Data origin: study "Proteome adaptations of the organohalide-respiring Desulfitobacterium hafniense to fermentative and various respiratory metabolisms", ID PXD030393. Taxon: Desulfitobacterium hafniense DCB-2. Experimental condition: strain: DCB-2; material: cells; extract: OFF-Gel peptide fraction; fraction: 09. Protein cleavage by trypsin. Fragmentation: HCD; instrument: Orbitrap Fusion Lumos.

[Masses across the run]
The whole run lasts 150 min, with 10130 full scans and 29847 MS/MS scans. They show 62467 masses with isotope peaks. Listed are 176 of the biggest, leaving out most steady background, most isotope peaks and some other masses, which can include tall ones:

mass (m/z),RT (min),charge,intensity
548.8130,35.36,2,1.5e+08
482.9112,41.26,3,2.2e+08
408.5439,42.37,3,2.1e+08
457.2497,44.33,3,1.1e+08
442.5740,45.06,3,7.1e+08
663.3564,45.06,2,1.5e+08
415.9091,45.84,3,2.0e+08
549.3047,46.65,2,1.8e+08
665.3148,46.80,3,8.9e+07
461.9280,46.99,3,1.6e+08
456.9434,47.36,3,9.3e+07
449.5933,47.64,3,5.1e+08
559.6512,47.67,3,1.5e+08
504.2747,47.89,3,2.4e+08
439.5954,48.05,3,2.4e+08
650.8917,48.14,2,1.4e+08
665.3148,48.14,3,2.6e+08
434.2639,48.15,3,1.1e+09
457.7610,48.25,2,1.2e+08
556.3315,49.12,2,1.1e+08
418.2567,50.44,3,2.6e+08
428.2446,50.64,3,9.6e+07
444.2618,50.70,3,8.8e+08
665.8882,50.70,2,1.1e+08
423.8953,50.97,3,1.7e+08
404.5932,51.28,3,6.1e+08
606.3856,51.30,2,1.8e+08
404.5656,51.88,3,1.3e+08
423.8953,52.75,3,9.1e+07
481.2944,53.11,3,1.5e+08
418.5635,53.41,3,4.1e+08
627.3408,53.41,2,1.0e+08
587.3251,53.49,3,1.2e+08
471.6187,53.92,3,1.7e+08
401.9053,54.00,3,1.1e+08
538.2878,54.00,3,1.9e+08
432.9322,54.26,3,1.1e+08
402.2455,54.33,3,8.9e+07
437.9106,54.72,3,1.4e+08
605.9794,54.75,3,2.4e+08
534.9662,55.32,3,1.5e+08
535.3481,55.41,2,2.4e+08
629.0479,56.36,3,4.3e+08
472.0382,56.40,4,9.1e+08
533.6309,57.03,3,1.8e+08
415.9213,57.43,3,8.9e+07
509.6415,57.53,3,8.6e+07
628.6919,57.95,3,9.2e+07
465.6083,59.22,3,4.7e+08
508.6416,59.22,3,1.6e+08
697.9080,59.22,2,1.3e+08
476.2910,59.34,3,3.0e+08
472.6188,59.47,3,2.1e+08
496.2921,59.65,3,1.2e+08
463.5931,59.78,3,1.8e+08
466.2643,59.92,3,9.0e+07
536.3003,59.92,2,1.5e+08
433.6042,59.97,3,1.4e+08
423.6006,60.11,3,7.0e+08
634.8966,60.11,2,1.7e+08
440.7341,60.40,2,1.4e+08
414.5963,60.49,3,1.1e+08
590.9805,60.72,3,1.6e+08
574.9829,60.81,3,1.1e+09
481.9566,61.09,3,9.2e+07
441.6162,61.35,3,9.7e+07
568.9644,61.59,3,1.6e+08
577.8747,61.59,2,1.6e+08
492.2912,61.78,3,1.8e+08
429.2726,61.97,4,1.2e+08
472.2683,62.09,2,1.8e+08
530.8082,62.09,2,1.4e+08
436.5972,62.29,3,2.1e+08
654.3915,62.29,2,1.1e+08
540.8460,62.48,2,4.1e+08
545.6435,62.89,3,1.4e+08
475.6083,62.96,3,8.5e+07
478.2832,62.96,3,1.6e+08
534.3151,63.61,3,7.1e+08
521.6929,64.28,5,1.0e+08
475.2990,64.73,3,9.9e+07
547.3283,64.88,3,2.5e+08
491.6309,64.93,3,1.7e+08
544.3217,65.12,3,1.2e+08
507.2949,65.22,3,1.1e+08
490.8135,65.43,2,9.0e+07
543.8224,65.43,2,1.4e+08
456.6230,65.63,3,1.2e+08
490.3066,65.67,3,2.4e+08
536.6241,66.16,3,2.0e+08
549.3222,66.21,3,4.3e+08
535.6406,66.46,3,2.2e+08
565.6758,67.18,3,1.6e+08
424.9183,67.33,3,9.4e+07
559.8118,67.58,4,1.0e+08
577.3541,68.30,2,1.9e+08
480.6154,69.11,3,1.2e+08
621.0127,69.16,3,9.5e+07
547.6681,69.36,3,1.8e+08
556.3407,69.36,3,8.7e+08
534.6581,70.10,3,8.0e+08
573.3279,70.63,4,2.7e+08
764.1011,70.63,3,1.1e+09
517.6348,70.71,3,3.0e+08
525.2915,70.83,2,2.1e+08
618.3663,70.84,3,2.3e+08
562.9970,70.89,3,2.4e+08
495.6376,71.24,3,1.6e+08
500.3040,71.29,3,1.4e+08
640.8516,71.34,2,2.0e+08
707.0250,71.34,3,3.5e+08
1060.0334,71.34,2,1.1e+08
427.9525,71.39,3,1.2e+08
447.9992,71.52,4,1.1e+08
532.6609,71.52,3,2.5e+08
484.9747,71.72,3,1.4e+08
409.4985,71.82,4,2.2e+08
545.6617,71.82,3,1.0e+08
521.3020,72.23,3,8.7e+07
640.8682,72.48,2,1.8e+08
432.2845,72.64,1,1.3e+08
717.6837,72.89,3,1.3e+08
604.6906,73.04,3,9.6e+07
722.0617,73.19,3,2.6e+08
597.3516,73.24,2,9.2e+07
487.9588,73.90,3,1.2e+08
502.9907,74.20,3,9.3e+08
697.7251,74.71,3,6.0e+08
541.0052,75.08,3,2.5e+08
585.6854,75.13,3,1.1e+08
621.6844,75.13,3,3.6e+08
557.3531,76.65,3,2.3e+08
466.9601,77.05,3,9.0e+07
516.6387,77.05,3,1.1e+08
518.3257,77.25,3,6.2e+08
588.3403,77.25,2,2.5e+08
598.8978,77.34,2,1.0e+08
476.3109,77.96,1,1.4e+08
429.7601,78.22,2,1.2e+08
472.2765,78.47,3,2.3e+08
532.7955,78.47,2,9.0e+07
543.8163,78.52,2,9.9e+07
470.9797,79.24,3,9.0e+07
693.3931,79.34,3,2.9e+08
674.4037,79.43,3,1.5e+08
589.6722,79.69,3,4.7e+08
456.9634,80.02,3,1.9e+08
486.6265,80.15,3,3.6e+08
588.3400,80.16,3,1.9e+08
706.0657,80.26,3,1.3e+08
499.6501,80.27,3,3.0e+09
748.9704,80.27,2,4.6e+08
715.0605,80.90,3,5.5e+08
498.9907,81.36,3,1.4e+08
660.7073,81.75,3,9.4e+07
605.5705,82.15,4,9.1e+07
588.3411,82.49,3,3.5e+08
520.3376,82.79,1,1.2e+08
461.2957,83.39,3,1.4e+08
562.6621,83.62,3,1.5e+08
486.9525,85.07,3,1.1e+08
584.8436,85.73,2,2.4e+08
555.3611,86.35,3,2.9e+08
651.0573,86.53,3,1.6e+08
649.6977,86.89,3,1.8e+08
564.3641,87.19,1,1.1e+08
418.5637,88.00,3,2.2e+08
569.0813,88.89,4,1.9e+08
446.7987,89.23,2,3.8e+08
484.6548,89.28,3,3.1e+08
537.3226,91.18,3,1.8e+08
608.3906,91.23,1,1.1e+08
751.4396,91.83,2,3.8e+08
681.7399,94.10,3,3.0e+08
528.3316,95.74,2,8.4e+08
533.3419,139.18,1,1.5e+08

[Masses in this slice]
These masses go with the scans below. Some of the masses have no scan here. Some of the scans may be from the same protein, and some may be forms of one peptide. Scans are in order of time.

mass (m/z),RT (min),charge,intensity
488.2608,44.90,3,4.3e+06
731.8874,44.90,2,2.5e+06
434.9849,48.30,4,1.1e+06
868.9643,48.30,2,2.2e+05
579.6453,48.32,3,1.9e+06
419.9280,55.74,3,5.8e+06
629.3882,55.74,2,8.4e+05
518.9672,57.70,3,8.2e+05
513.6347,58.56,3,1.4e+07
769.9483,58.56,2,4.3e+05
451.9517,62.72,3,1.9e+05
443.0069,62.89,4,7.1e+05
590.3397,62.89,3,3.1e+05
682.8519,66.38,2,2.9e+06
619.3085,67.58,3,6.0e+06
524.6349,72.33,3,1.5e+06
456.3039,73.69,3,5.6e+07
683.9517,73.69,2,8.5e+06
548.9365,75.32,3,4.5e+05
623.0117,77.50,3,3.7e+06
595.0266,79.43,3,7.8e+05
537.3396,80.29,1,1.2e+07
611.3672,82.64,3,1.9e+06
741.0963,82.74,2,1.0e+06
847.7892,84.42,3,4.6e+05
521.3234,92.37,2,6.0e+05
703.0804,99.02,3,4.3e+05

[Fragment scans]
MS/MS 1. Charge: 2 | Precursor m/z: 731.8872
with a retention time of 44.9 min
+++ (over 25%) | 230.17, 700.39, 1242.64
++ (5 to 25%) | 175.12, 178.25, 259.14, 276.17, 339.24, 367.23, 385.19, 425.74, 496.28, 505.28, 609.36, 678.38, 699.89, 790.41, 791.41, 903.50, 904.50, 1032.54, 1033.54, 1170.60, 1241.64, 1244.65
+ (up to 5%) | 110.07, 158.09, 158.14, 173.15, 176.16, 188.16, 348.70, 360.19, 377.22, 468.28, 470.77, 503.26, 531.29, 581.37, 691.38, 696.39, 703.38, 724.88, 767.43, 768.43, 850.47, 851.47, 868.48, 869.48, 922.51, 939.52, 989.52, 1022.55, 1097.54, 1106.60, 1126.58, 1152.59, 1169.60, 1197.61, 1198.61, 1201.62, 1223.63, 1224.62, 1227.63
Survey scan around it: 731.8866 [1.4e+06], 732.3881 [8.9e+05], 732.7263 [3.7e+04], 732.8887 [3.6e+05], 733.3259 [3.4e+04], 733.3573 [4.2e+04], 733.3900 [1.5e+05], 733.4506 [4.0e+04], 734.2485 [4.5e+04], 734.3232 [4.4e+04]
Fragment ions:
- 175.12: y1
- 276.17: y2
- 377.22: y3
- 367.23: b1
- 496.28: b2
- 609.36: b3
- 696.39: b4
- 767.43: b5
- 868.48: b6
- 939.52: b7
- 158.09: y1-NH3
- 259.14: y2-NH3
- 360.19: y3-NH3
- 531.29: y5-CH4SO
- 703.38: y7-CH4SO
- 790.41: y8-CH4SO
- 903.50: y9-CH4SO
- 1032.54: y10-CH4SO
- 850.47: b6-H2O
- 425.74: b6-H2O++
- 1022.55: b8-CH4SO
- 1169.60: b9-H2O
- 339.24: a1
- 468.28: a2
- 581.37: a3
- 699.89: parent-CH4SO++
- 110.07: Imm-H
- 230.17: whole tag
- 791.41: y8-CH4SO 13C
Plausible peptides: {"[TMT6plex]-HEISATAM[Oxidation]TTR": "almost certain"}
Source protein: RNA polymerase, sigma-24 subunit, ECF subfamily (Dhaf_3811, B8FRR7)

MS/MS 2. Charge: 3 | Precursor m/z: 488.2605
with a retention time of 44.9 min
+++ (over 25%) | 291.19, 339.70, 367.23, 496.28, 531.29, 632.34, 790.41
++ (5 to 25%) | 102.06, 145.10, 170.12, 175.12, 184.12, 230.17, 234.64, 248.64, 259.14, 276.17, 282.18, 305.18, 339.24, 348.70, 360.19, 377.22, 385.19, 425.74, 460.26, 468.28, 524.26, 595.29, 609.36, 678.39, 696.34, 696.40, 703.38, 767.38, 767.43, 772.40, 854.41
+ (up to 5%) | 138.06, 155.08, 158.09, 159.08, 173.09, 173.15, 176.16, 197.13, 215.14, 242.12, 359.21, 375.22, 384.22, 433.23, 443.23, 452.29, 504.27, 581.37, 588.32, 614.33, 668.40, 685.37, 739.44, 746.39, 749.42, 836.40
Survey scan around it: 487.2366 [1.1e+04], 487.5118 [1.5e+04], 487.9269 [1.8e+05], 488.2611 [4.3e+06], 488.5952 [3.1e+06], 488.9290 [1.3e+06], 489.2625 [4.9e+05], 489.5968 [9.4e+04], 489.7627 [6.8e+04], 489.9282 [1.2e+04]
Same neutral mass as scan 1, in a different charge state and at about the same time. The peaks in common include that scan's b1, b2, b3, b4, b5, y1, y2 and y3.
Fragment ions:
- 175.12: y1
- 276.17: y2
- 377.22: y3
- 524.26: y4
- 595.29: y5
- 696.34: y6
- 767.38: y7
- 854.41: y8
- 367.23: b1
- 184.12: b1++
- 496.28: b2
- 248.64: b2++
- 609.36: b3
- 305.18: b3++
- 696.40: b4
- 348.70: b4++
- 767.43: b5
- 384.22: b5++
- 158.09: y1-NH3
- 259.14: y2-NH3
- 359.21: y3-H2O
- 360.19: y3-NH3
- 460.26: y4-CH4SO
- 531.29: y5-CH4SO
- 632.34: y6-CH4SO
- 703.38: y7-CH4SO
- 790.41: y8-CH4SO
- 836.40: y8-H2O
- 678.39: b4-H2O
- 339.70: b4-H2O++
- 749.42: b5-H2O
- 375.22: b5-H2O++
- 425.74: b6-H2O++
- 339.24: a1
- 468.28: a2
- 581.37: a3
- 668.40: a4
- 739.44: a5
- 145.10: int(AT-CO)
- 155.08: int(AT-H2O)
- 159.08: int(SA)
- 173.09: int(AT)
- 102.06: Imm-E
- 230.17: whole tag
Plausible peptides: {"[TMT6plex]-HEISATAM[Oxidation]TTR": "almost certain"}
Source protein: RNA polymerase, sigma-24 subunit, ECF subfamily (Dhaf_3811, B8FRR7)

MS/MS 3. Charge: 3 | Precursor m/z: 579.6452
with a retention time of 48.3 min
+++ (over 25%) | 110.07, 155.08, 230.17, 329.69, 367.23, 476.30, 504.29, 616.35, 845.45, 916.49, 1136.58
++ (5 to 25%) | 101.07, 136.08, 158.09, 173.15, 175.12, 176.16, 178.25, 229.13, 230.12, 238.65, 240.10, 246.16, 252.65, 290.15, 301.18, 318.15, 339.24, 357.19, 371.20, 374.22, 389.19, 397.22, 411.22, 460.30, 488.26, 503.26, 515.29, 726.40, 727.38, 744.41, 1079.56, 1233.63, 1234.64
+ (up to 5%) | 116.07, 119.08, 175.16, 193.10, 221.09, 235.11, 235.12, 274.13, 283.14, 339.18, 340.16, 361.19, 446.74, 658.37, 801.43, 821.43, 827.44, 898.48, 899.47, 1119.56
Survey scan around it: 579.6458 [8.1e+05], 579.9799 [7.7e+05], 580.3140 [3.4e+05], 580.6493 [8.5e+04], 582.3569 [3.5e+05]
Fragment ions:
- 175.12: y1
- 246.16: y2
- 374.22: y3
- 503.26: y4
- 616.35: y5
- 744.41: y6
- 845.45: y7
- 916.49: y8
- 1079.56: y9
- 1136.58: y10
- 1233.63: y11
- 367.23: b1
- 504.29: b2
- 252.65: b2++
- 301.18: b3++
- 658.37: b4
- 329.69: b4++
- 821.43: b5
- 411.22: b5++
- 446.74: b6++
- 158.09: y1-NH3
- 229.13: y2-NH3
- 357.19: y3-NH3
- 726.40: y6-H2O
- 727.38: y6-NH3
- 827.44: y7-H2O
- 898.48: y8-H2O
- 899.47: y8-NH3
- 1119.56: y10-NH3
- 488.26: b7-H2O++
- 339.24: a1
- 476.30: a2
- 155.08: int(PG)
- 193.10: int(GY-CO)
- 221.09: int(GY)
- 230.12: int(TQ)
- 235.11: int(YA)
- 235.12: int(HP)
- 318.15: int(PGY)
- 371.20: int(QLE)
- 389.19: int(PGYA)
- 101.07: Imm-Q
- 110.07: Imm-H
- 136.08: Imm-Y
- 230.17: whole tag
- 1234.64: y11 13C
Plausible peptides: {"[TMT6plex]-HHPGYATQLEQAR": "almost certain"}
Source protein: Cystathionine gamma-synthase (Dhaf_1383, B8G2C1)

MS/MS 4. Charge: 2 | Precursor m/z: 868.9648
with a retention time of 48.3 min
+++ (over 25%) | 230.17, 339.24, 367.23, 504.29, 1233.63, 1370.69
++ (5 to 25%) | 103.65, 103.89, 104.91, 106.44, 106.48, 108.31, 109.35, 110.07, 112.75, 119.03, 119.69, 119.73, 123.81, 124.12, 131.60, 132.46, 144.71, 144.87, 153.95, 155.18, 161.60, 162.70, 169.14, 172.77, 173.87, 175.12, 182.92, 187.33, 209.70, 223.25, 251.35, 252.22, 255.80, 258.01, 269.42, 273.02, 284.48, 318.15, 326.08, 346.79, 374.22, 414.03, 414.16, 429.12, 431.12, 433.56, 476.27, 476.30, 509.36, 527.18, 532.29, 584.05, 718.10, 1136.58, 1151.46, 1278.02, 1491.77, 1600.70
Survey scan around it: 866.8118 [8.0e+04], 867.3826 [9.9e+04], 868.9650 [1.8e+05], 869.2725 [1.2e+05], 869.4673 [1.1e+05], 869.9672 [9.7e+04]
The same neutral mass as scan 3, in a different charge state and at about the same time. The peaks in common include scan 3's b1, b2, y1, y3, y10 and y11.
Fragment ions:
- 175.12: y1
- 374.22: y3
- 1136.58: y10
- 1233.63: y11
- 1370.69: y12
- 367.23: b1
- 504.29: b2
- 1491.77: b11
- 339.24: a1
- 476.30: a2
- 318.15: int(PGY)
- 110.07: Imm-H
- 230.17: whole tag
Plausible peptides: {"[TMT6plex]-HHPGYATQLEQAR": "almost certain"}
Source protein: Cystathionine gamma-synthase (Dhaf_1383, B8G2C1)

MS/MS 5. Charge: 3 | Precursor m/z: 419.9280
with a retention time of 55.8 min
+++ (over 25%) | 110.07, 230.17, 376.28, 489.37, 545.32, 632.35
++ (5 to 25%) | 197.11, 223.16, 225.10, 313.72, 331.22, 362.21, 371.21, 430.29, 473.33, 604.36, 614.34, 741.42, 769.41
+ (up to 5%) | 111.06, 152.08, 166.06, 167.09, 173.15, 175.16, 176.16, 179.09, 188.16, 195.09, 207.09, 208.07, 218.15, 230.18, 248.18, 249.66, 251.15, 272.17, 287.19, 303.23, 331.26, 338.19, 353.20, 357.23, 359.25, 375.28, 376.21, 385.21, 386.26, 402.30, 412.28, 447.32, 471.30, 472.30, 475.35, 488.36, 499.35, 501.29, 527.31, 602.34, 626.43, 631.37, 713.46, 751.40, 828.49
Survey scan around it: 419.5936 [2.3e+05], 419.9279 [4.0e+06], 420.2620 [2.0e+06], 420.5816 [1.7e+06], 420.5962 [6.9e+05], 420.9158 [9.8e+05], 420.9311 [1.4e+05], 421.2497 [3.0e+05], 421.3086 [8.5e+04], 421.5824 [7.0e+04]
Fragment ions:
- 376.28: y1
- 489.37: y2
- 626.43: y3
- 313.72: y3++
- 713.46: y4
- 357.23: y4++
- 828.49: y5
- 331.22: b1
- 430.29: b2
- 545.32: b3
- 632.35: b4
- 769.41: b5
- 385.21: b5++
- 359.25: y1-NH3
- 412.28: b2-H2O
- 527.31: b3-H2O
- 614.34: b4-H2O
- 751.40: b5-H2O
- 376.21: b5-H2O++
- 303.23: a1
- 402.30: a2
- 604.36: a4
- 741.42: a5
- 197.11: int(SH-CO)
- 207.09: int(SH-H2O)
- 223.16: int(HI-CO)
- 225.10: int(SH)
- 251.15: int(HI)
- 338.19: int(SHI)
- 110.07: Imm-H
- 230.17: whole tag
Plausible peptides: {"[TMT6plex]-TVDSHIK[TMT6plex]": "almost certain"}
Source protein: Stage 0 sporulation protein A homolog (Dhaf_2286, B8FSV6)

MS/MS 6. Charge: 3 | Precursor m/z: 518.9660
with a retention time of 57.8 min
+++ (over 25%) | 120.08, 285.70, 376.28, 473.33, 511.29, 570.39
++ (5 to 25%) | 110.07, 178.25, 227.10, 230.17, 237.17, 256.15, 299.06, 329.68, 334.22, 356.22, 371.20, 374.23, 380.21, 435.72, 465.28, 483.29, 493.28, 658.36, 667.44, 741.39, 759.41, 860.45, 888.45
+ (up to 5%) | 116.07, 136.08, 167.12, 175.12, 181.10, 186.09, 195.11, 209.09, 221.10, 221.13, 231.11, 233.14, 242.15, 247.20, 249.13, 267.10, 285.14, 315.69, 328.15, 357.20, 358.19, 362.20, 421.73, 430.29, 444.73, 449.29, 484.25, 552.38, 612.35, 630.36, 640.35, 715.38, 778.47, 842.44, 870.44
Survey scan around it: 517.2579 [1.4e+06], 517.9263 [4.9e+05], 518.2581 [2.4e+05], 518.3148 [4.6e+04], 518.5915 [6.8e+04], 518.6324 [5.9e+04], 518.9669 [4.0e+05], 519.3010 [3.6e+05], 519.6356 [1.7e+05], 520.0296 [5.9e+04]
Fragment ions: no assignments
Plausible peptides: no peptide assigned

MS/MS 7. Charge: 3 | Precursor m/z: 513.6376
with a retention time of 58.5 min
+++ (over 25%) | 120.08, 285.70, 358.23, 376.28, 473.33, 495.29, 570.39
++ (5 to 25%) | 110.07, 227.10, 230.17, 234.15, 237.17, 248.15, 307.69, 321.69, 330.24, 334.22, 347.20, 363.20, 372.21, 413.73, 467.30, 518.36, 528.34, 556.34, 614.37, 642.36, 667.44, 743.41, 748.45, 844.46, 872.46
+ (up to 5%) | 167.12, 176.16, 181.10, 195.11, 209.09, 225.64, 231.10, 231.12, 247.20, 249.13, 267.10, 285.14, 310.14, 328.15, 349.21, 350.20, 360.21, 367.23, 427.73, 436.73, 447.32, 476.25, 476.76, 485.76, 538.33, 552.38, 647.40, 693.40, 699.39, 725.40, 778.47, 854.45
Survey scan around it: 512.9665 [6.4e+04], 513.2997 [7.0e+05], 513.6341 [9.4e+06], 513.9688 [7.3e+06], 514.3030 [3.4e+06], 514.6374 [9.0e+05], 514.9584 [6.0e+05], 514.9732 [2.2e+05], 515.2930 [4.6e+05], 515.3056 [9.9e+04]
Fragment ions:
- 376.28: y1
- 473.33: y2
- 237.17: y2++
- 570.39: y3
- 285.70: y3++
- 667.44: y4
- 334.22: y4++
- 358.23: b1
- 495.29: b2
- 248.15: b2++
- 642.36: b3
- 321.69: b3++
- 743.41: b4
- 372.21: b4++
- 872.46: b5
- 436.73: b5++
- 552.38: y3-H2O
- 778.47: y5-H2O
- 725.40: b4-H2O
- 363.20: b4-H2O++
- 854.45: b5-H2O
- 427.73: b5-H2O++
- 476.25: b6-H2O++
- 330.24: a1
- 467.30: a2
- 614.37: a3
- 844.46: a5
- 167.12: int(PP-CO)
- 195.11: int(PP)
- 209.09: int(EP-H2O)
- 227.10: int(EP)
- 231.10: int(TE)
- 231.12: int(FT-H2O)
- 249.13: int(FT)
- 285.14: int(HF)
- 310.14: int(TEP-H2O)
- 328.15: int(TEP)
- 110.07: Imm-H
- 120.08: Imm-F
- 230.17: whole tag
Plausible peptides: {"[TMT6plex]-QHFTEPPPK[TMT6plex]": "highly likely"}
Source protein: DNA topoisomerase 1 (topA, B8FRH3)

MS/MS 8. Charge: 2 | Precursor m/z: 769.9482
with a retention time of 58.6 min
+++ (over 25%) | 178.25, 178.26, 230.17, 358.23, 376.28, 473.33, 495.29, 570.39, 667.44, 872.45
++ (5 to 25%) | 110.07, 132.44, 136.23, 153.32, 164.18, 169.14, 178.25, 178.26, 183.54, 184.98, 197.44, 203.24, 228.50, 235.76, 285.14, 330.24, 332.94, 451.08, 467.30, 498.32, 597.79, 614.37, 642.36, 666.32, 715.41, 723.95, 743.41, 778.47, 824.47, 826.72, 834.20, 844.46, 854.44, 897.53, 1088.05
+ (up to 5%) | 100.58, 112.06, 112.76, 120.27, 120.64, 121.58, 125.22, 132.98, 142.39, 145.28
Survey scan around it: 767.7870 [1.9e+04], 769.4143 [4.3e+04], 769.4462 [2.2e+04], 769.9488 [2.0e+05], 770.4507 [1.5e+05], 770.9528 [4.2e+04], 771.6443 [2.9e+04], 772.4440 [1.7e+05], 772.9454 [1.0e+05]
Same neutral mass as scan 7, at another charge and at about the same time. The peaks in common include scan 7's b2, b3, b4, b5, y1, y2, y3 and y4.
Fragment ions:
- 376.28: y1
- 473.33: y2
- 570.39: y3
- 667.44: y4
- 897.53: y6
- 358.23: b1
- 495.29: b2
- 642.36: b3
- 743.41: b4
- 872.45: b5
- 778.47: y5-H2O
- 854.44: b5-H2O
- 330.24: a1
- 467.30: a2
- 614.37: a3
- 715.41: a4
- 844.46: a5
- 285.14: int(HF)
- 110.07: Imm-H
- 230.17: whole tag
Plausible peptides: {"[TMT6plex]-QHFTEPPPK[TMT6plex]": "almost certain"}
Source protein: DNA topoisomerase 1 (topA, B8FRH3)

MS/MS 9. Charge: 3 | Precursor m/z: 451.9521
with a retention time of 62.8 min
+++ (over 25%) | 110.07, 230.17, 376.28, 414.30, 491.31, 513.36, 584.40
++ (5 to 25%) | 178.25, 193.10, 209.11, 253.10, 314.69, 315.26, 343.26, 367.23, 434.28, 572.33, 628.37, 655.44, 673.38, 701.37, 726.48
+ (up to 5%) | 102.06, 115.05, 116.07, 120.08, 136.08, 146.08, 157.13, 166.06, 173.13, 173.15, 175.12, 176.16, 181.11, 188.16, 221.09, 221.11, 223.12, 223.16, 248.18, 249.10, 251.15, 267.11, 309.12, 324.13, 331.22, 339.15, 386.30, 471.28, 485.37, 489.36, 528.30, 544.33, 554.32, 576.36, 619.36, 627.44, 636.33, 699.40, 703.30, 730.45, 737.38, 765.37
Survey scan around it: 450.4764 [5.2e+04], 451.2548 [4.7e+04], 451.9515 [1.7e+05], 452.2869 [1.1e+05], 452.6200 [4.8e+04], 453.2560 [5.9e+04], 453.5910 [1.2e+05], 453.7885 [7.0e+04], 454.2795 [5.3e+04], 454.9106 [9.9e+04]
Fragment ions:
- 376.28: y1
- 491.31: y2
- 628.37: y3
- 314.69: y3++
- 699.40: y4
- 343.26: b1
- 414.30: b2
- 513.36: b3
- 584.40: b4
- 655.44: b5
- 726.48: b6
- 315.26: a1
- 386.30: a2
- 485.37: a3
- 627.44: a5
- 181.11: int(AH-CO)
- 209.11: int(AH)
- 253.10: int(HD)
- 324.13: int(AHD)
- 110.07: Imm-H
- 230.17: whole tag
Plausible peptides: {"[TMT6plex]-IAVAAAHDK[TMT6plex]": "almost certain"}
Source protein: Phosphate butyryltransferase (Dhaf_3543, B8FQA0)

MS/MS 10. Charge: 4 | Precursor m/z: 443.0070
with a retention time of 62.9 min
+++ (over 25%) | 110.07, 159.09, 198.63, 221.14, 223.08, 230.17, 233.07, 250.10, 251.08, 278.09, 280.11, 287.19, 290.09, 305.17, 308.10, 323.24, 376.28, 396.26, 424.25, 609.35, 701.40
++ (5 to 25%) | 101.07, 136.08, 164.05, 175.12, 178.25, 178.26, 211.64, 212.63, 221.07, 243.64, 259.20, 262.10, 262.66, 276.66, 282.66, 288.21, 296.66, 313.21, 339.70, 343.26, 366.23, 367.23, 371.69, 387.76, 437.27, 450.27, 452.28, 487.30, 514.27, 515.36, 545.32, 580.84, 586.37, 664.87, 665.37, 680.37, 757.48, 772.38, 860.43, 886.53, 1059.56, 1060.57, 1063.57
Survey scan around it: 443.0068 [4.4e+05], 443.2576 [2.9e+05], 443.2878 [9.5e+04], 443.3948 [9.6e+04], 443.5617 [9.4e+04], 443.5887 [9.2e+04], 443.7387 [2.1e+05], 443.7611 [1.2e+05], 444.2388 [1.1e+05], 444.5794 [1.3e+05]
Fragment ions:
- 376.28: y1
- 323.24: y3++
- 387.76: y4++
- 452.28: y5++
- 545.32: y6++
- 580.84: y7++
- 609.35: y8++
- 287.19: b1
- 424.25: b2
- 212.63: b2++
- 276.66: b3++
- 305.17: b4++
- 680.37: b5
- 515.36: y2-NH3
- 757.48: y4-NH3
- 886.53: y5-NH3
- 664.87: y9-NH3++
- 296.66: b4-NH3++
- 259.20: a1
- 396.26: a2
- 101.07: Imm-Q
- 110.07: Imm-H
- 159.09: Imm-W
- 230.17: whole tag
- 665.37: y9-NH3++ 13C
Plausible peptides: {"[TMT6plex]-GHQGAWEELRK[TMT6plex]": "almost certain"}
Source protein: Aldo/keto reductase (Dhaf_3563, B8FQC0)

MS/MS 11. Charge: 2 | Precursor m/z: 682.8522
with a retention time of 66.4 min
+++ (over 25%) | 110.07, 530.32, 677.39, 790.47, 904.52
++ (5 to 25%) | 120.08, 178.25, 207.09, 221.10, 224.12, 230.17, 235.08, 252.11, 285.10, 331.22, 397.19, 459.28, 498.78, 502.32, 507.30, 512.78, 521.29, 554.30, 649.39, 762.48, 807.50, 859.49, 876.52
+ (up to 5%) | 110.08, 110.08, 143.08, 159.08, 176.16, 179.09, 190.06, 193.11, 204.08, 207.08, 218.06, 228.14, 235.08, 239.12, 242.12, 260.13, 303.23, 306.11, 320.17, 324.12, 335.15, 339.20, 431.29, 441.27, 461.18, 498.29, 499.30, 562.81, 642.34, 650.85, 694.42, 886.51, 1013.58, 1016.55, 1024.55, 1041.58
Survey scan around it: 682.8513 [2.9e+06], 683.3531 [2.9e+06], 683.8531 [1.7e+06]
Fragment ions:
- 324.12: y3
- 461.18: y4
- 331.22: b1
- 459.28: b2
- 530.32: b3
- 677.39: b4
- 790.47: b5
- 904.52: b6
- 1041.58: b7
- 521.29: b7++
- 159.08: y2-H2O
- 260.13: y3-CH4SO
- 306.11: y3-H2O
- 397.19: y4-CH4SO
- 441.27: b2-H2O
- 886.51: b6-H2O
- 1024.55: b7-NH3
- 512.78: b7-NH3++
- 303.23: a1
- 431.29: a2
- 502.32: a3
- 649.39: a4
- 762.48: a5
- 876.52: a6
- 1013.58: a7
- 650.85: parent-CH4SO++
- 207.08: int(M[Oxidation]S-CO)
- 224.12: int(NH-CO)
- 228.14: int(LN)
- 235.08: int(M[Oxidation]S)
- 252.11: int(NH)
- 285.10: int(HM[Oxidation])
- 110.07: Imm-H
- 120.08: Imm-F
- 230.17: whole tag
Plausible peptides: {"[TMT6plex]-TQAFLNHM[Oxidation]SA": "almost certain"}
Source protein: ABC transporter related (Dhaf_4548, B8FWQ1)

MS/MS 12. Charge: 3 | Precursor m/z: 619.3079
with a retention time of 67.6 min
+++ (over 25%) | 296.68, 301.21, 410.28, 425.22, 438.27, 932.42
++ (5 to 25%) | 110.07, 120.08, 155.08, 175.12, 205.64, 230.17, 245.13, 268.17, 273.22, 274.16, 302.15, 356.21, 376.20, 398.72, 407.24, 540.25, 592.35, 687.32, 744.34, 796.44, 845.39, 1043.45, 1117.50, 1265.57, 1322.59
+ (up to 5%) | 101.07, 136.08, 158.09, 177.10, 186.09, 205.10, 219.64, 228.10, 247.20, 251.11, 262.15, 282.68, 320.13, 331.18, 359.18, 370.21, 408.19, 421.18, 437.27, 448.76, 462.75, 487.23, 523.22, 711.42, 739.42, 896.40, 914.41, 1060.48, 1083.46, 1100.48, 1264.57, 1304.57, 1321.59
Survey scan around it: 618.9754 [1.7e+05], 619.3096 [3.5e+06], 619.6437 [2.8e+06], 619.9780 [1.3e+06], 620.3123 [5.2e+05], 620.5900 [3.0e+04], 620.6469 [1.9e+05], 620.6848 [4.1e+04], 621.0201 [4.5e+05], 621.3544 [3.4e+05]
Fragment ions:
- 175.12: y1
- 262.15: y2
- 425.22: y3
- 540.25: y4
- 687.32: y5
- 744.34: y6
- 845.39: y7
- 932.42: y8
- 1060.48: y9
- 1117.50: y10
- 1264.57: y11
- 1321.59: y12
- 301.21: b1
- 438.27: b2
- 219.64: b2++
- 268.17: b3++
- 592.35: b4
- 296.68: b4++
- 739.42: b5
- 370.21: b5++
- 796.44: b6
- 398.72: b6++
- 462.75: b7++
- 158.09: y1-NH3
- 245.13: y2-NH3
- 408.19: y3-NH3
- 523.22: y4-NH3
- 914.41: y8-H2O
- 1043.45: y9-NH3
- 1100.48: y10-NH3
- 1304.57: y12-NH3
- 273.22: a1
- 410.28: a2
- 711.42: a5
- 155.08: int(PG)
- 177.10: int(GF-CO)
- 186.09: int(GQ)
- 205.10: int(GF)
- 251.11: int(YS)
- 302.15: int(PGF)
- 320.13: int(GFD)
- 359.18: int(PGFG)
- 421.18: int(TGFD)
- 487.23: int(PGFGQ)
- 101.07: Imm-Q
- 110.07: Imm-H
- 120.08: Imm-F
- 136.08: Imm-Y
- 230.17: whole tag
- 1265.57: y11 13C
- 1322.59: y12 13C
Plausible peptides: {"[TMT6plex]-AHPGFGQSTGFDYSR": "almost certain"}
Source protein: Cystathionine gamma-synthase (Dhaf_1383, B8G2C1)

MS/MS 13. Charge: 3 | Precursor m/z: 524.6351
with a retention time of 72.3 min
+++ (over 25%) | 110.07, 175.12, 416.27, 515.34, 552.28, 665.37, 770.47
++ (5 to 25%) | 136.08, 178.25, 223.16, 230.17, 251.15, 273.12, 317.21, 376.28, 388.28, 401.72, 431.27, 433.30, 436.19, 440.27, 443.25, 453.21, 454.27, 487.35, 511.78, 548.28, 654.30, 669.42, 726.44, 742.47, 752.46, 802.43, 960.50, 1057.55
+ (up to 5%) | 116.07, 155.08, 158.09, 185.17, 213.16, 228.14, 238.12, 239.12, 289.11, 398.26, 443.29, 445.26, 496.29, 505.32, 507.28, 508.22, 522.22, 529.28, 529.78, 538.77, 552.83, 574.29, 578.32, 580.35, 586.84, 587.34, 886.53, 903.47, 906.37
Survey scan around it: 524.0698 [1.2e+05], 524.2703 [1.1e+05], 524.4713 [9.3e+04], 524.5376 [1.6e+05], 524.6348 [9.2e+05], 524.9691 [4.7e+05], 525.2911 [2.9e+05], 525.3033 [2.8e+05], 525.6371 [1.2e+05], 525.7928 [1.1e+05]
Fragment ions:
- 175.12: y1
- 453.21: y3
- 552.28: y4
- 665.37: y5
- 802.43: y6
- 401.72: y6++
- 903.47: y7
- 960.50: y8
- 1057.55: y9
- 529.28: y9++
- 317.21: b1
- 416.27: b2
- 515.34: b3
- 669.42: b5
- 770.47: b6
- 454.27: b7++
- 158.09: y1-NH3
- 273.12: y2-NH3
- 436.19: y3-NH3
- 398.26: b2-H2O
- 752.46: b6-H2O
- 445.26: b7-H2O++
- 388.28: a2
- 487.35: a3
- 742.47: a6
- 155.08: int(PG)
- 185.17: int(LV-CO)
- 213.16: int(LV)
- 223.16: int(HL-CO)
- 239.12: int(TH)
- 251.15: int(HL)
- 110.07: Imm-H
- 136.08: Imm-Y
- 230.17: whole tag
- 529.78: y9++ 13C
Plausible peptides: {"[TMT6plex]-SVVPGTHLVYDR": "almost certain"}
Source protein: Nitrilase/cyanide hydratase and apolipoprotein N-acyltransferase (Dhaf_1800, B8FQF6)

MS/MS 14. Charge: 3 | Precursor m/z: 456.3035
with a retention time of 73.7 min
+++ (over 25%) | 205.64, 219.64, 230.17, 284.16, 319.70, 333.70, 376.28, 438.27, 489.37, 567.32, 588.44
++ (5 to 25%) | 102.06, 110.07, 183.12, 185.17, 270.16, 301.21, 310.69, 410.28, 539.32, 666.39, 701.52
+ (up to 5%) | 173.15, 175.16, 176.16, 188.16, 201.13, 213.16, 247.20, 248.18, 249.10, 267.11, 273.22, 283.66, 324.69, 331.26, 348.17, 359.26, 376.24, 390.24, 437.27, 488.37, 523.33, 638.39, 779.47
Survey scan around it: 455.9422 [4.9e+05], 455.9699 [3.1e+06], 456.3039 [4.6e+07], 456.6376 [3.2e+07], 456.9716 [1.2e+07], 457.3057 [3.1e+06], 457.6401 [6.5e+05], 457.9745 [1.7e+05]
Fragment ions:
- 376.28: y1
- 489.37: y2
- 588.44: y3
- 701.52: y4
- 301.21: b1
- 438.27: b2
- 219.64: b2++
- 567.32: b3
- 284.16: b3++
- 666.39: b4
- 333.70: b4++
- 779.47: b5
- 390.24: b5++
- 359.26: y1-NH3
- 324.69: b4-H2O++
- 273.22: a1
- 410.28: a2
- 539.32: a3
- 638.39: a4
- 185.17: int(VI-CO)
- 213.16: int(VI)
- 249.10: int(HE-H2O)
- 267.11: int(HE)
- 102.06: Imm-E
- 110.07: Imm-H
- 230.17: whole tag
Plausible peptides: {"[TMT6plex]-AHEVIVLK[TMT6plex]": "almost certain"}
Source protein: ABC transporter related (Dhaf_3888, B8FSB6)

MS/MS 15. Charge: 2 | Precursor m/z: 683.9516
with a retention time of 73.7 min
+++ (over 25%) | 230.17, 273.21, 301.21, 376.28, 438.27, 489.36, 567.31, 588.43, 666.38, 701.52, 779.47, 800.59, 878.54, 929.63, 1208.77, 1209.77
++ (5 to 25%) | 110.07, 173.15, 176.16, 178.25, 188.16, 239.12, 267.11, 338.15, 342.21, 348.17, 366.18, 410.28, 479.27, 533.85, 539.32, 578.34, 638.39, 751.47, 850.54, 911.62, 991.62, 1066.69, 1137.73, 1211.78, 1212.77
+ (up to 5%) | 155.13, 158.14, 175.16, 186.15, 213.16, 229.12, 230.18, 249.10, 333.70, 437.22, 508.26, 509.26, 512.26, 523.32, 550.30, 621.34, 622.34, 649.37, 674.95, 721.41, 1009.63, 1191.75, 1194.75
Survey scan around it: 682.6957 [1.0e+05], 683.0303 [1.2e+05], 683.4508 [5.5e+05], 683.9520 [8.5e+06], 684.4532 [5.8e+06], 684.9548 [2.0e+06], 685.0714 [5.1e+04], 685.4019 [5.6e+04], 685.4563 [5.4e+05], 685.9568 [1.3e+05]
Same neutral mass as scan 14, at another charge and at about the same time. Shared peaks include that scan's b3, b4, b4++, b5, y1, y2, y3 and y4.
Fragment ions:
- 376.28: y1
- 489.36: y2
- 588.43: y3
- 701.52: y4
- 800.59: y5
- 929.63: y6
- 1066.69: y7
- 533.85: y7++
- 301.21: b1
- 438.27: b2
- 567.31: b3
- 666.38: b4
- 333.70: b4++
- 779.47: b5
- 878.54: b6
- 991.62: b7
- 911.62: y6-H2O
- 273.21: a1
- 410.28: a2
- 539.32: a3
- 638.39: a4
- 751.47: a5
- 850.54: a6
- 674.95: parent-H2O++
- 213.16: int(VI)
- 229.12: int(EV)
- 239.12: int(HE-CO)
- 249.10: int(HE-H2O)
- 267.11: int(HE)
- 342.21: int(EVI)
- 348.17: int(HEV-H2O)
- 366.18: int(HEV)
- 479.27: int(HEVI)
- 110.07: Imm-H
- 230.17: whole tag
Plausible peptides: {"[TMT6plex]-AHEVIVLK[TMT6plex]": "almost certain"}
Source protein: ABC transporter related (Dhaf_3888, B8FSB6)

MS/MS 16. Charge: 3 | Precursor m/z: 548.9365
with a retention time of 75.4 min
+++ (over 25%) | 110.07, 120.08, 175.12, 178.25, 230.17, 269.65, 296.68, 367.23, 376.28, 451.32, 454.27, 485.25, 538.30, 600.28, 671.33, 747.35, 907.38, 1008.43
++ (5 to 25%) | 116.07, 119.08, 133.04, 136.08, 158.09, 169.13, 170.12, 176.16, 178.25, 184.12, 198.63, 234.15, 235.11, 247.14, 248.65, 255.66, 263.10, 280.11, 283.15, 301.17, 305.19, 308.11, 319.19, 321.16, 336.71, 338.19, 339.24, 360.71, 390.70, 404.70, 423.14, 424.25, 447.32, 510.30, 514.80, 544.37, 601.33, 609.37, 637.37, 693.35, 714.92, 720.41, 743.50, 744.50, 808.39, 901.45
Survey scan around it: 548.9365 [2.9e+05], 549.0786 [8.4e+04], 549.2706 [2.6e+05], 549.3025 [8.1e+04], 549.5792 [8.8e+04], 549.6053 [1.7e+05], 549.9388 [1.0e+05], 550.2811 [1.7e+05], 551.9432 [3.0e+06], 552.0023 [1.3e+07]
Fragment ions:
- 175.12: y1
- 338.19: y2
- 485.25: y3
- 600.28: y4
- 747.35: y5
- 907.38: y6
- 1008.43: y7
- 367.23: b1
- 184.12: b1++
- 424.25: b2
- 538.30: b3
- 269.65: b3++
- 637.37: b4
- 319.19: b4++
- 158.09: y1-NH3
- 321.16: y2-NH3
- 720.41: b5-H2O
- 360.71: b5-H2O++
- 339.24: a1
- 510.30: a3
- 609.37: a4
- 235.11: int(FD-CO)
- 263.10: int(FD)
- 280.11: int(C[Carbamidomethyl]F-CO)
- 308.11: int(C[Carbamidomethyl]F)
- 423.14: int(C[Carbamidomethyl]FD)
- 110.07: Imm-H
- 120.08: Imm-F
- 133.04: Imm-C(cam)
- 136.08: Imm-Y
- 230.17: whole tag
Plausible peptides: {"[TMT6plex]-HGNVTC[Carbamidomethyl]FDFYR": "almost certain"}
Source protein: Isocitrate/isopropylmalate dehydrogenase (Dhaf_1796, B8FQF2)

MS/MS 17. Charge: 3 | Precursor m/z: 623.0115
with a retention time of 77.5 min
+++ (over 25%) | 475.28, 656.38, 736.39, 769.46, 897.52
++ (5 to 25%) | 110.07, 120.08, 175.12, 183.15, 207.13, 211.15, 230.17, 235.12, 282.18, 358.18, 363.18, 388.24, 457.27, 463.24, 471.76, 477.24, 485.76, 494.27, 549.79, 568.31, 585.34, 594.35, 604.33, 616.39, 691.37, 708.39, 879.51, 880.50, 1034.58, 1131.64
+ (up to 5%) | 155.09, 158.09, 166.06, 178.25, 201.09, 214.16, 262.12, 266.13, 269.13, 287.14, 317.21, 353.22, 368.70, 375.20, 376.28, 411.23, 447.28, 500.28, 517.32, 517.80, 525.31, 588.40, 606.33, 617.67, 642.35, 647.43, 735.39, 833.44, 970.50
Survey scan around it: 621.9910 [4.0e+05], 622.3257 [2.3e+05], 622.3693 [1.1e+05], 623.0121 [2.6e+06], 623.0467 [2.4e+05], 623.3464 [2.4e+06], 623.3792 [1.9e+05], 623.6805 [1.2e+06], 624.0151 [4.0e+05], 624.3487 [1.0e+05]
Fragment ions:
- 175.12: y1
- 375.20: y3
- 585.34: y5
- 656.38: y6
- 769.46: y7
- 897.52: y8
- 1034.58: y9
- 517.80: y9++
- 1131.64: y10
- 317.21: b1
- 388.24: b2
- 475.28: b3
- 736.39: b5
- 833.44: b6
- 970.50: b7
- 485.76: b7++
- 549.79: b8++
- 606.33: b9++
- 158.09: y1-NH3
- 287.14: y2-NH3
- 358.18: y3-NH3
- 568.31: y5-NH3
- 879.51: y8-H2O
- 880.50: y8-NH3
- 457.27: b3-H2O
- 604.33: b4-H2O
- 477.24: b7-NH3++
- 447.28: a3
- 708.39: a5
- 183.15: int(PL-CO)
- 201.09: int(AE)
- 207.13: int(PH-CO)
- 211.15: int(PL)
- 235.12: int(PH)
- 262.12: int(FN)
- 266.13: int(HQ)
- 282.18: int(IAP)
- 353.22: int(APLA)
- 363.18: int(PHQ)
- 411.23: int(PLAE)
- 110.07: Imm-H
- 120.08: Imm-F
- 230.17: whole tag
Plausible peptides: {"[TMT6plex]-SASFNPHQIAPLAER": "almost certain"}
Source protein: Replication-associated recombination protein A (Dhaf_3583, B8FQR3)

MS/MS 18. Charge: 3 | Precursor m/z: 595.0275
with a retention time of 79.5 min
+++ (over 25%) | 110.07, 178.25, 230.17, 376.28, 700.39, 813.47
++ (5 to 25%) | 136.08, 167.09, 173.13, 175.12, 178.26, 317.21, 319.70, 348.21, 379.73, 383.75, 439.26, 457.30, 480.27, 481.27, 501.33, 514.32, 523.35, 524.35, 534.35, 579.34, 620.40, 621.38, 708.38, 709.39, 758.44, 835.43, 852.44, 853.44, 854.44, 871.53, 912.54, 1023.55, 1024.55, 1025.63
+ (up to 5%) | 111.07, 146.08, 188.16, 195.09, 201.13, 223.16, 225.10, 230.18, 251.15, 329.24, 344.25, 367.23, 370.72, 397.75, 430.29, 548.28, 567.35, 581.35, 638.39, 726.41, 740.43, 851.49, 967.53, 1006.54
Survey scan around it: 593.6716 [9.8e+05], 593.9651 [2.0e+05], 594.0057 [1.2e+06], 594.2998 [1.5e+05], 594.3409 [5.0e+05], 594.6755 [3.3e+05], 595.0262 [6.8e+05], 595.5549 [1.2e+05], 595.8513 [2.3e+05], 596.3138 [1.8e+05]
Fragment ions:
- 376.28: y1
- 534.35: y3
- 621.38: y4
- 758.44: y5
- 379.73: y5++
- 871.53: y6
- 457.30: b2
- 514.32: b3
- 700.39: b5
- 813.47: b6
- 912.54: b7
- 1025.63: b8
- 740.43: y5-H2O
- 370.72: y5-H2O++
- 567.35: b4-H2O
- 223.16: int(IH-CO)
- 225.10: int(HS)
- 251.15: int(IH)
- 110.07: Imm-H
- 230.17: whole tag
Plausible peptides: {"[TMT6plex]-NLGADIVIHSGTK[TMT6plex]": "almost certain"}
Source protein: Cystathionine gamma-synthase (Dhaf_1383, B8G2C1)

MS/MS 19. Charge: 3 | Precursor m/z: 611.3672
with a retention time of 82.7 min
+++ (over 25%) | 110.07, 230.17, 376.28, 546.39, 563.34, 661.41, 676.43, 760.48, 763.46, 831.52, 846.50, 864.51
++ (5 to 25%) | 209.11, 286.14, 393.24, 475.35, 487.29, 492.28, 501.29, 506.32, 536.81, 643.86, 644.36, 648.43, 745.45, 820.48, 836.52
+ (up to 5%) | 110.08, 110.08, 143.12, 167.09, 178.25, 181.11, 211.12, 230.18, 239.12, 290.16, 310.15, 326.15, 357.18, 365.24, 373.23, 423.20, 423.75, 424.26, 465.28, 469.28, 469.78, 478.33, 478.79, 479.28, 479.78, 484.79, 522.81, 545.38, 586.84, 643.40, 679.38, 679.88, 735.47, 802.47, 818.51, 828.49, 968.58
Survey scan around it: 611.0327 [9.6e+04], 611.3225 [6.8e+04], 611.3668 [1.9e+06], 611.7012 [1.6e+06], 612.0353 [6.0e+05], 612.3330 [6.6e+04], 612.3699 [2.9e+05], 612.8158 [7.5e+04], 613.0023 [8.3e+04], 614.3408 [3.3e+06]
Fragment ions:
- 376.28: y1
- 475.35: y2
- 546.39: y3
- 661.41: y4
- 760.48: y5
- 831.52: y6
- 968.58: y7
- 484.79: y7++
- 393.24: b1
- 506.32: b2
- 563.34: b3
- 676.43: b4
- 763.46: b5
- 864.51: b6
- 501.29: b7++
- 536.81: b8++
- 643.86: b10++
- 679.38: b11++
- 643.40: y4-H2O
- 745.45: b5-H2O
- 846.50: b6-H2O
- 492.28: b7-H2O++
- 365.24: a1
- 478.33: a2
- 648.43: a4
- 735.47: a5
- 836.52: a6
- 181.11: int(HA-CO)
- 209.11: int(HA)
- 211.12: int(TH-CO)
- 239.12: int(TH)
- 286.14: int(AVD)
- 310.15: int(THA)
- 326.15: int(STH)
- 357.18: int(AVDA)
- 423.20: int(HAVD)
- 110.07: Imm-H
- 230.17: whole tag
- 644.36: b10++ 13C
- 679.88: b11++ 13C
Plausible peptides: {"[TMT6plex]-YIGISTHAVDAVK[TMT6plex]": "almost certain"}
Source protein: Aldo/keto reductase (Dhaf_3563, B8FQC0)

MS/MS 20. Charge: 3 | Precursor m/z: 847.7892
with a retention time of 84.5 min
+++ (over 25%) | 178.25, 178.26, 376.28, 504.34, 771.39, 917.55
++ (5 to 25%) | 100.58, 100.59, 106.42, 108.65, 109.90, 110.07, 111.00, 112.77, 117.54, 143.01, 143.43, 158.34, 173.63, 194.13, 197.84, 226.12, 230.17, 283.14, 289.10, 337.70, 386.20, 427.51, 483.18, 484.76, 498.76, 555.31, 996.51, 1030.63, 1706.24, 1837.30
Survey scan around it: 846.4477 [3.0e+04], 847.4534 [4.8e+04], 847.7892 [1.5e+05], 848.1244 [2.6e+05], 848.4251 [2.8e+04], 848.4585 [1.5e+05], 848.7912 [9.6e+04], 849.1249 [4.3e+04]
Fragment ions:
- 376.28: y1
- 504.34: y2
- 917.55: y6
- 1030.63: y7
- 555.31: b3
- 771.39: b5
- 386.20: b5++
- 996.51: b7
- 498.76: b7++
- 226.12: int(PQ)
- 289.10: int(QC[Carbamidomethyl])
- 110.07: Imm-H
- 230.17: whole tag
Plausible peptides: {"[TMT6plex]-TSHTDPQC[Carbamidomethyl]QQVIGGLWQK[TMT6plex]": "highly likely"}
Source protein: Transcription activator effector binding (Dhaf_0763, B8FW41)

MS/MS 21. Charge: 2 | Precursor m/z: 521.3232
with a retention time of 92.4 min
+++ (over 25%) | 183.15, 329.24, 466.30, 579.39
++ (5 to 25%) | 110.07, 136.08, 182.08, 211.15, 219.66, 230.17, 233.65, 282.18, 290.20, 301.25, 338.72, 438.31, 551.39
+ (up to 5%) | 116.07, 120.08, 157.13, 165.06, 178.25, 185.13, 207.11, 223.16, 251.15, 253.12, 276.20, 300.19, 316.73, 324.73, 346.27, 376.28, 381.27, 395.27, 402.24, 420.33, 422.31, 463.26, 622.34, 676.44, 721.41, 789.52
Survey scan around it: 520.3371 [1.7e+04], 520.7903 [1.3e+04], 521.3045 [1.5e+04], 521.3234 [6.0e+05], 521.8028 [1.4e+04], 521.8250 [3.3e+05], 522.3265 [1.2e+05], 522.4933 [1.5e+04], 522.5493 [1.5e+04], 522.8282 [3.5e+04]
Fragment ions:
- 182.08: y1
- 253.12: y2
- 463.26: y4
- 329.24: b1
- 466.30: b2
- 579.39: b3
- 676.44: b4
- 338.72: b4++
- 789.52: b5
- 395.27: b5++
- 301.25: a1
- 438.31: a2
- 551.39: a3
- 157.13: int(LA-CO)
- 183.15: int(IP-CO)
- 185.13: int(LA)
- 211.15: int(IP)
- 223.16: int(HI-CO)
- 251.15: int(HI)
- 282.18: int(PLA)
- 110.07: Imm-H
- 136.08: Imm-Y
- 230.17: whole tag
Plausible peptides: {"[TMT6plex]-VHIPLAY": "almost certain"}
Source protein: DNA polymerase III PolC-type (polC, B8FYI4)

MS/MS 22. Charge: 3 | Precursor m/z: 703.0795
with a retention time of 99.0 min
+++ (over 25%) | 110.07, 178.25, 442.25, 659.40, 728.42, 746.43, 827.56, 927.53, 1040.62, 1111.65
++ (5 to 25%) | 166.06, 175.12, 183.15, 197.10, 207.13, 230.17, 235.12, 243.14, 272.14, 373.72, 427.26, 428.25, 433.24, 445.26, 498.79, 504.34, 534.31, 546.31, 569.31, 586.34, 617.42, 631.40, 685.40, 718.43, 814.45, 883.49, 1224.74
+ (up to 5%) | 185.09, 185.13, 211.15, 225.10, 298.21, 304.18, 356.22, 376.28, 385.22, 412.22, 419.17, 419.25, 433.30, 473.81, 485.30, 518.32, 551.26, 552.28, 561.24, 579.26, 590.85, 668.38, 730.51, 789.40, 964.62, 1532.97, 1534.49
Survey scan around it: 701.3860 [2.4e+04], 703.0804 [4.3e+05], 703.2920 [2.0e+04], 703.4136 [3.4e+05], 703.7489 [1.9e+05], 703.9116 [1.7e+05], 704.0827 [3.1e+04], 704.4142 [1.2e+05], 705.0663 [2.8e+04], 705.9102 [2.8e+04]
Fragment ions:
- 175.12: y1
- 586.34: y5
- 685.40: y6
- 814.45: y7
- 927.53: y8
- 1040.62: y9
- 1111.65: y10
- 1224.74: y11
- 445.26: b3
- 546.31: b4
- 659.40: b5
- 746.43: b6
- 883.49: b7
- 442.25: b7++
- 498.79: b8++
- 534.31: b9++
- 590.85: b10++
- 272.14: y2-NH3
- 385.22: y3-NH3
- 569.31: y5-NH3
- 668.38: y6-NH3
- 427.26: b3-H2O
- 728.42: b6-H2O
- 433.24: b7-H2O++
- 518.32: a4
- 631.40: a5
- 718.43: a6
- 185.09: int(PS)
- 185.13: int(IA)
- 197.10: int(SH-CO)
- 225.10: int(SH)
- 243.14: int(IE)
- 298.21: int(IAI)
- 356.22: int(IIE)
- 412.22: int(PSLN)
- 110.07: Imm-H
- 230.17: whole tag
Plausible peptides: {"[TMT6plex]-AGSTLSHIAIIEVPSLNR": "almost certain"}
Source protein: Phosphate butyryltransferase (Dhaf_3543, B8FQA0)

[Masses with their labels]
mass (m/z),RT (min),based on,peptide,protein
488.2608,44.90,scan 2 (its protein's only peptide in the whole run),[TMT6plex]-HEISATAM[Oxidation]TTR,"RNA polymerase, sigma-24 subunit, ECF subfamily (B8FRR7) (rests on one peptide)"
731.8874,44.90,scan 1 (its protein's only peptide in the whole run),[TMT6plex]-HEISATAM[Oxidation]TTR,"RNA polymerase, sigma-24 subunit, ECF subfamily (B8FRR7) (rests on one peptide)"
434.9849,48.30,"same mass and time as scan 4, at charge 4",[TMT6plex]-HHPGYATQLEQAR,Cystathionine gamma-synthase (B8G2C1)
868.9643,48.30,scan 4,[TMT6plex]-HHPGYATQLEQAR,Cystathionine gamma-synthase (B8G2C1)
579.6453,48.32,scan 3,[TMT6plex]-HHPGYATQLEQAR,Cystathionine gamma-synthase (B8G2C1)
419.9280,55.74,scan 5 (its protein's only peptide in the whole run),[TMT6plex]-TVDSHIK[TMT6plex],Stage 0 sporulation protein A homolog (B8FSV6) (rests on one peptide)
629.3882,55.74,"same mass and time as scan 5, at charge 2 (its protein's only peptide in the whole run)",[TMT6plex]-TVDSHIK[TMT6plex],Stage 0 sporulation protein A homolog (B8FSV6) (rests on one peptide)
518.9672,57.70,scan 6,no label,-
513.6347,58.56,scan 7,[TMT6plex]-QHFTEPPPK[TMT6plex],topA
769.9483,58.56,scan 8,[TMT6plex]-QHFTEPPPK[TMT6plex],topA
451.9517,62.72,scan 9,[TMT6plex]-IAVAAAHDK[TMT6plex],Phosphate butyryltransferase (B8FQA0)
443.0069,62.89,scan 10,[TMT6plex]-GHQGAWEELRK[TMT6plex],Aldo/keto reductase (B8FQC0)
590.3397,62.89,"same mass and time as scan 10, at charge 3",[TMT6plex]-GHQGAWEELRK[TMT6plex],Aldo/keto reductase (B8FQC0)
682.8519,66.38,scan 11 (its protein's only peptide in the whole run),[TMT6plex]-TQAFLNHM[Oxidation]SA,ABC transporter related (B8FWQ1) (rests on one peptide)
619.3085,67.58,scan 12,[TMT6plex]-AHPGFGQSTGFDYSR,Cystathionine gamma-synthase (B8G2C1)
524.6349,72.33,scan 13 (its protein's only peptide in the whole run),[TMT6plex]-SVVPGTHLVYDR,Nitrilase/cyanide hydratase and apolipoprotein N-acyltransferase (B8FQF6) (rests on one peptide)
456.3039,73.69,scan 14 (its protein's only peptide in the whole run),[TMT6plex]-AHEVIVLK[TMT6plex],ABC transporter related (B8FSB6) (rests on one peptide)
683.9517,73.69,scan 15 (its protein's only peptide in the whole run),[TMT6plex]-AHEVIVLK[TMT6plex],ABC transporter related (B8FSB6) (rests on one peptide)
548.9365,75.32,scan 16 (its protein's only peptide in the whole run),[TMT6plex]-HGNVTC[Carbamidomethyl]FDFYR,Isocitrate/isopropylmalate dehydrogenase (B8FQF2) (rests on one peptide)
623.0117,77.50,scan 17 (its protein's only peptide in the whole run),[TMT6plex]-SASFNPHQIAPLAER,Replication-associated recombination protein A (B8FQR3) (rests on one peptide)
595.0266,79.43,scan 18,[TMT6plex]-NLGADIVIHSGTK[TMT6plex],Cystathionine gamma-synthase (B8G2C1)
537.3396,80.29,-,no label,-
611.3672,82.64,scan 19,[TMT6plex]-YIGISTHAVDAVK[TMT6plex],Aldo/keto reductase (B8FQC0)
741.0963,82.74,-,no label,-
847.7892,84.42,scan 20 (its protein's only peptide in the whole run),[TMT6plex]-TSHTDPQC[Carbamidomethyl]QQVIGGLWQK[TMT6plex],Transcription activator effector binding (B8FW41) (rests on one peptide)
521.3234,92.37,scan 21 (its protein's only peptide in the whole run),[TMT6plex]-VHIPLAY,polC (rests on one peptide)
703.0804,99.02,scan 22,[TMT6plex]-AGSTLSHIAIIEVPSLNR,Phosphate butyryltransferase (B8FQA0)

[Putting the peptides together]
- Scans 3, 4, 12 and 18: 3 peptides of Cystathionine gamma-synthase (Dhaf_1383, B8G2C1). These scans cover residues 31-45, 182-194 and 278-290 of its 376 residues.
- Scans 9 and 22: 2 peptides of Phosphate butyryltransferase (Dhaf_3543, B8FQA0). These scans cover residues 16-24 and 114-131 of its 303 residues.
- Scans 10 and 19: 2 peptides of Aldo/keto reductase (Dhaf_3563, B8FQC0). These scans cover residues 113-123 and 132-144 of its 315 residues.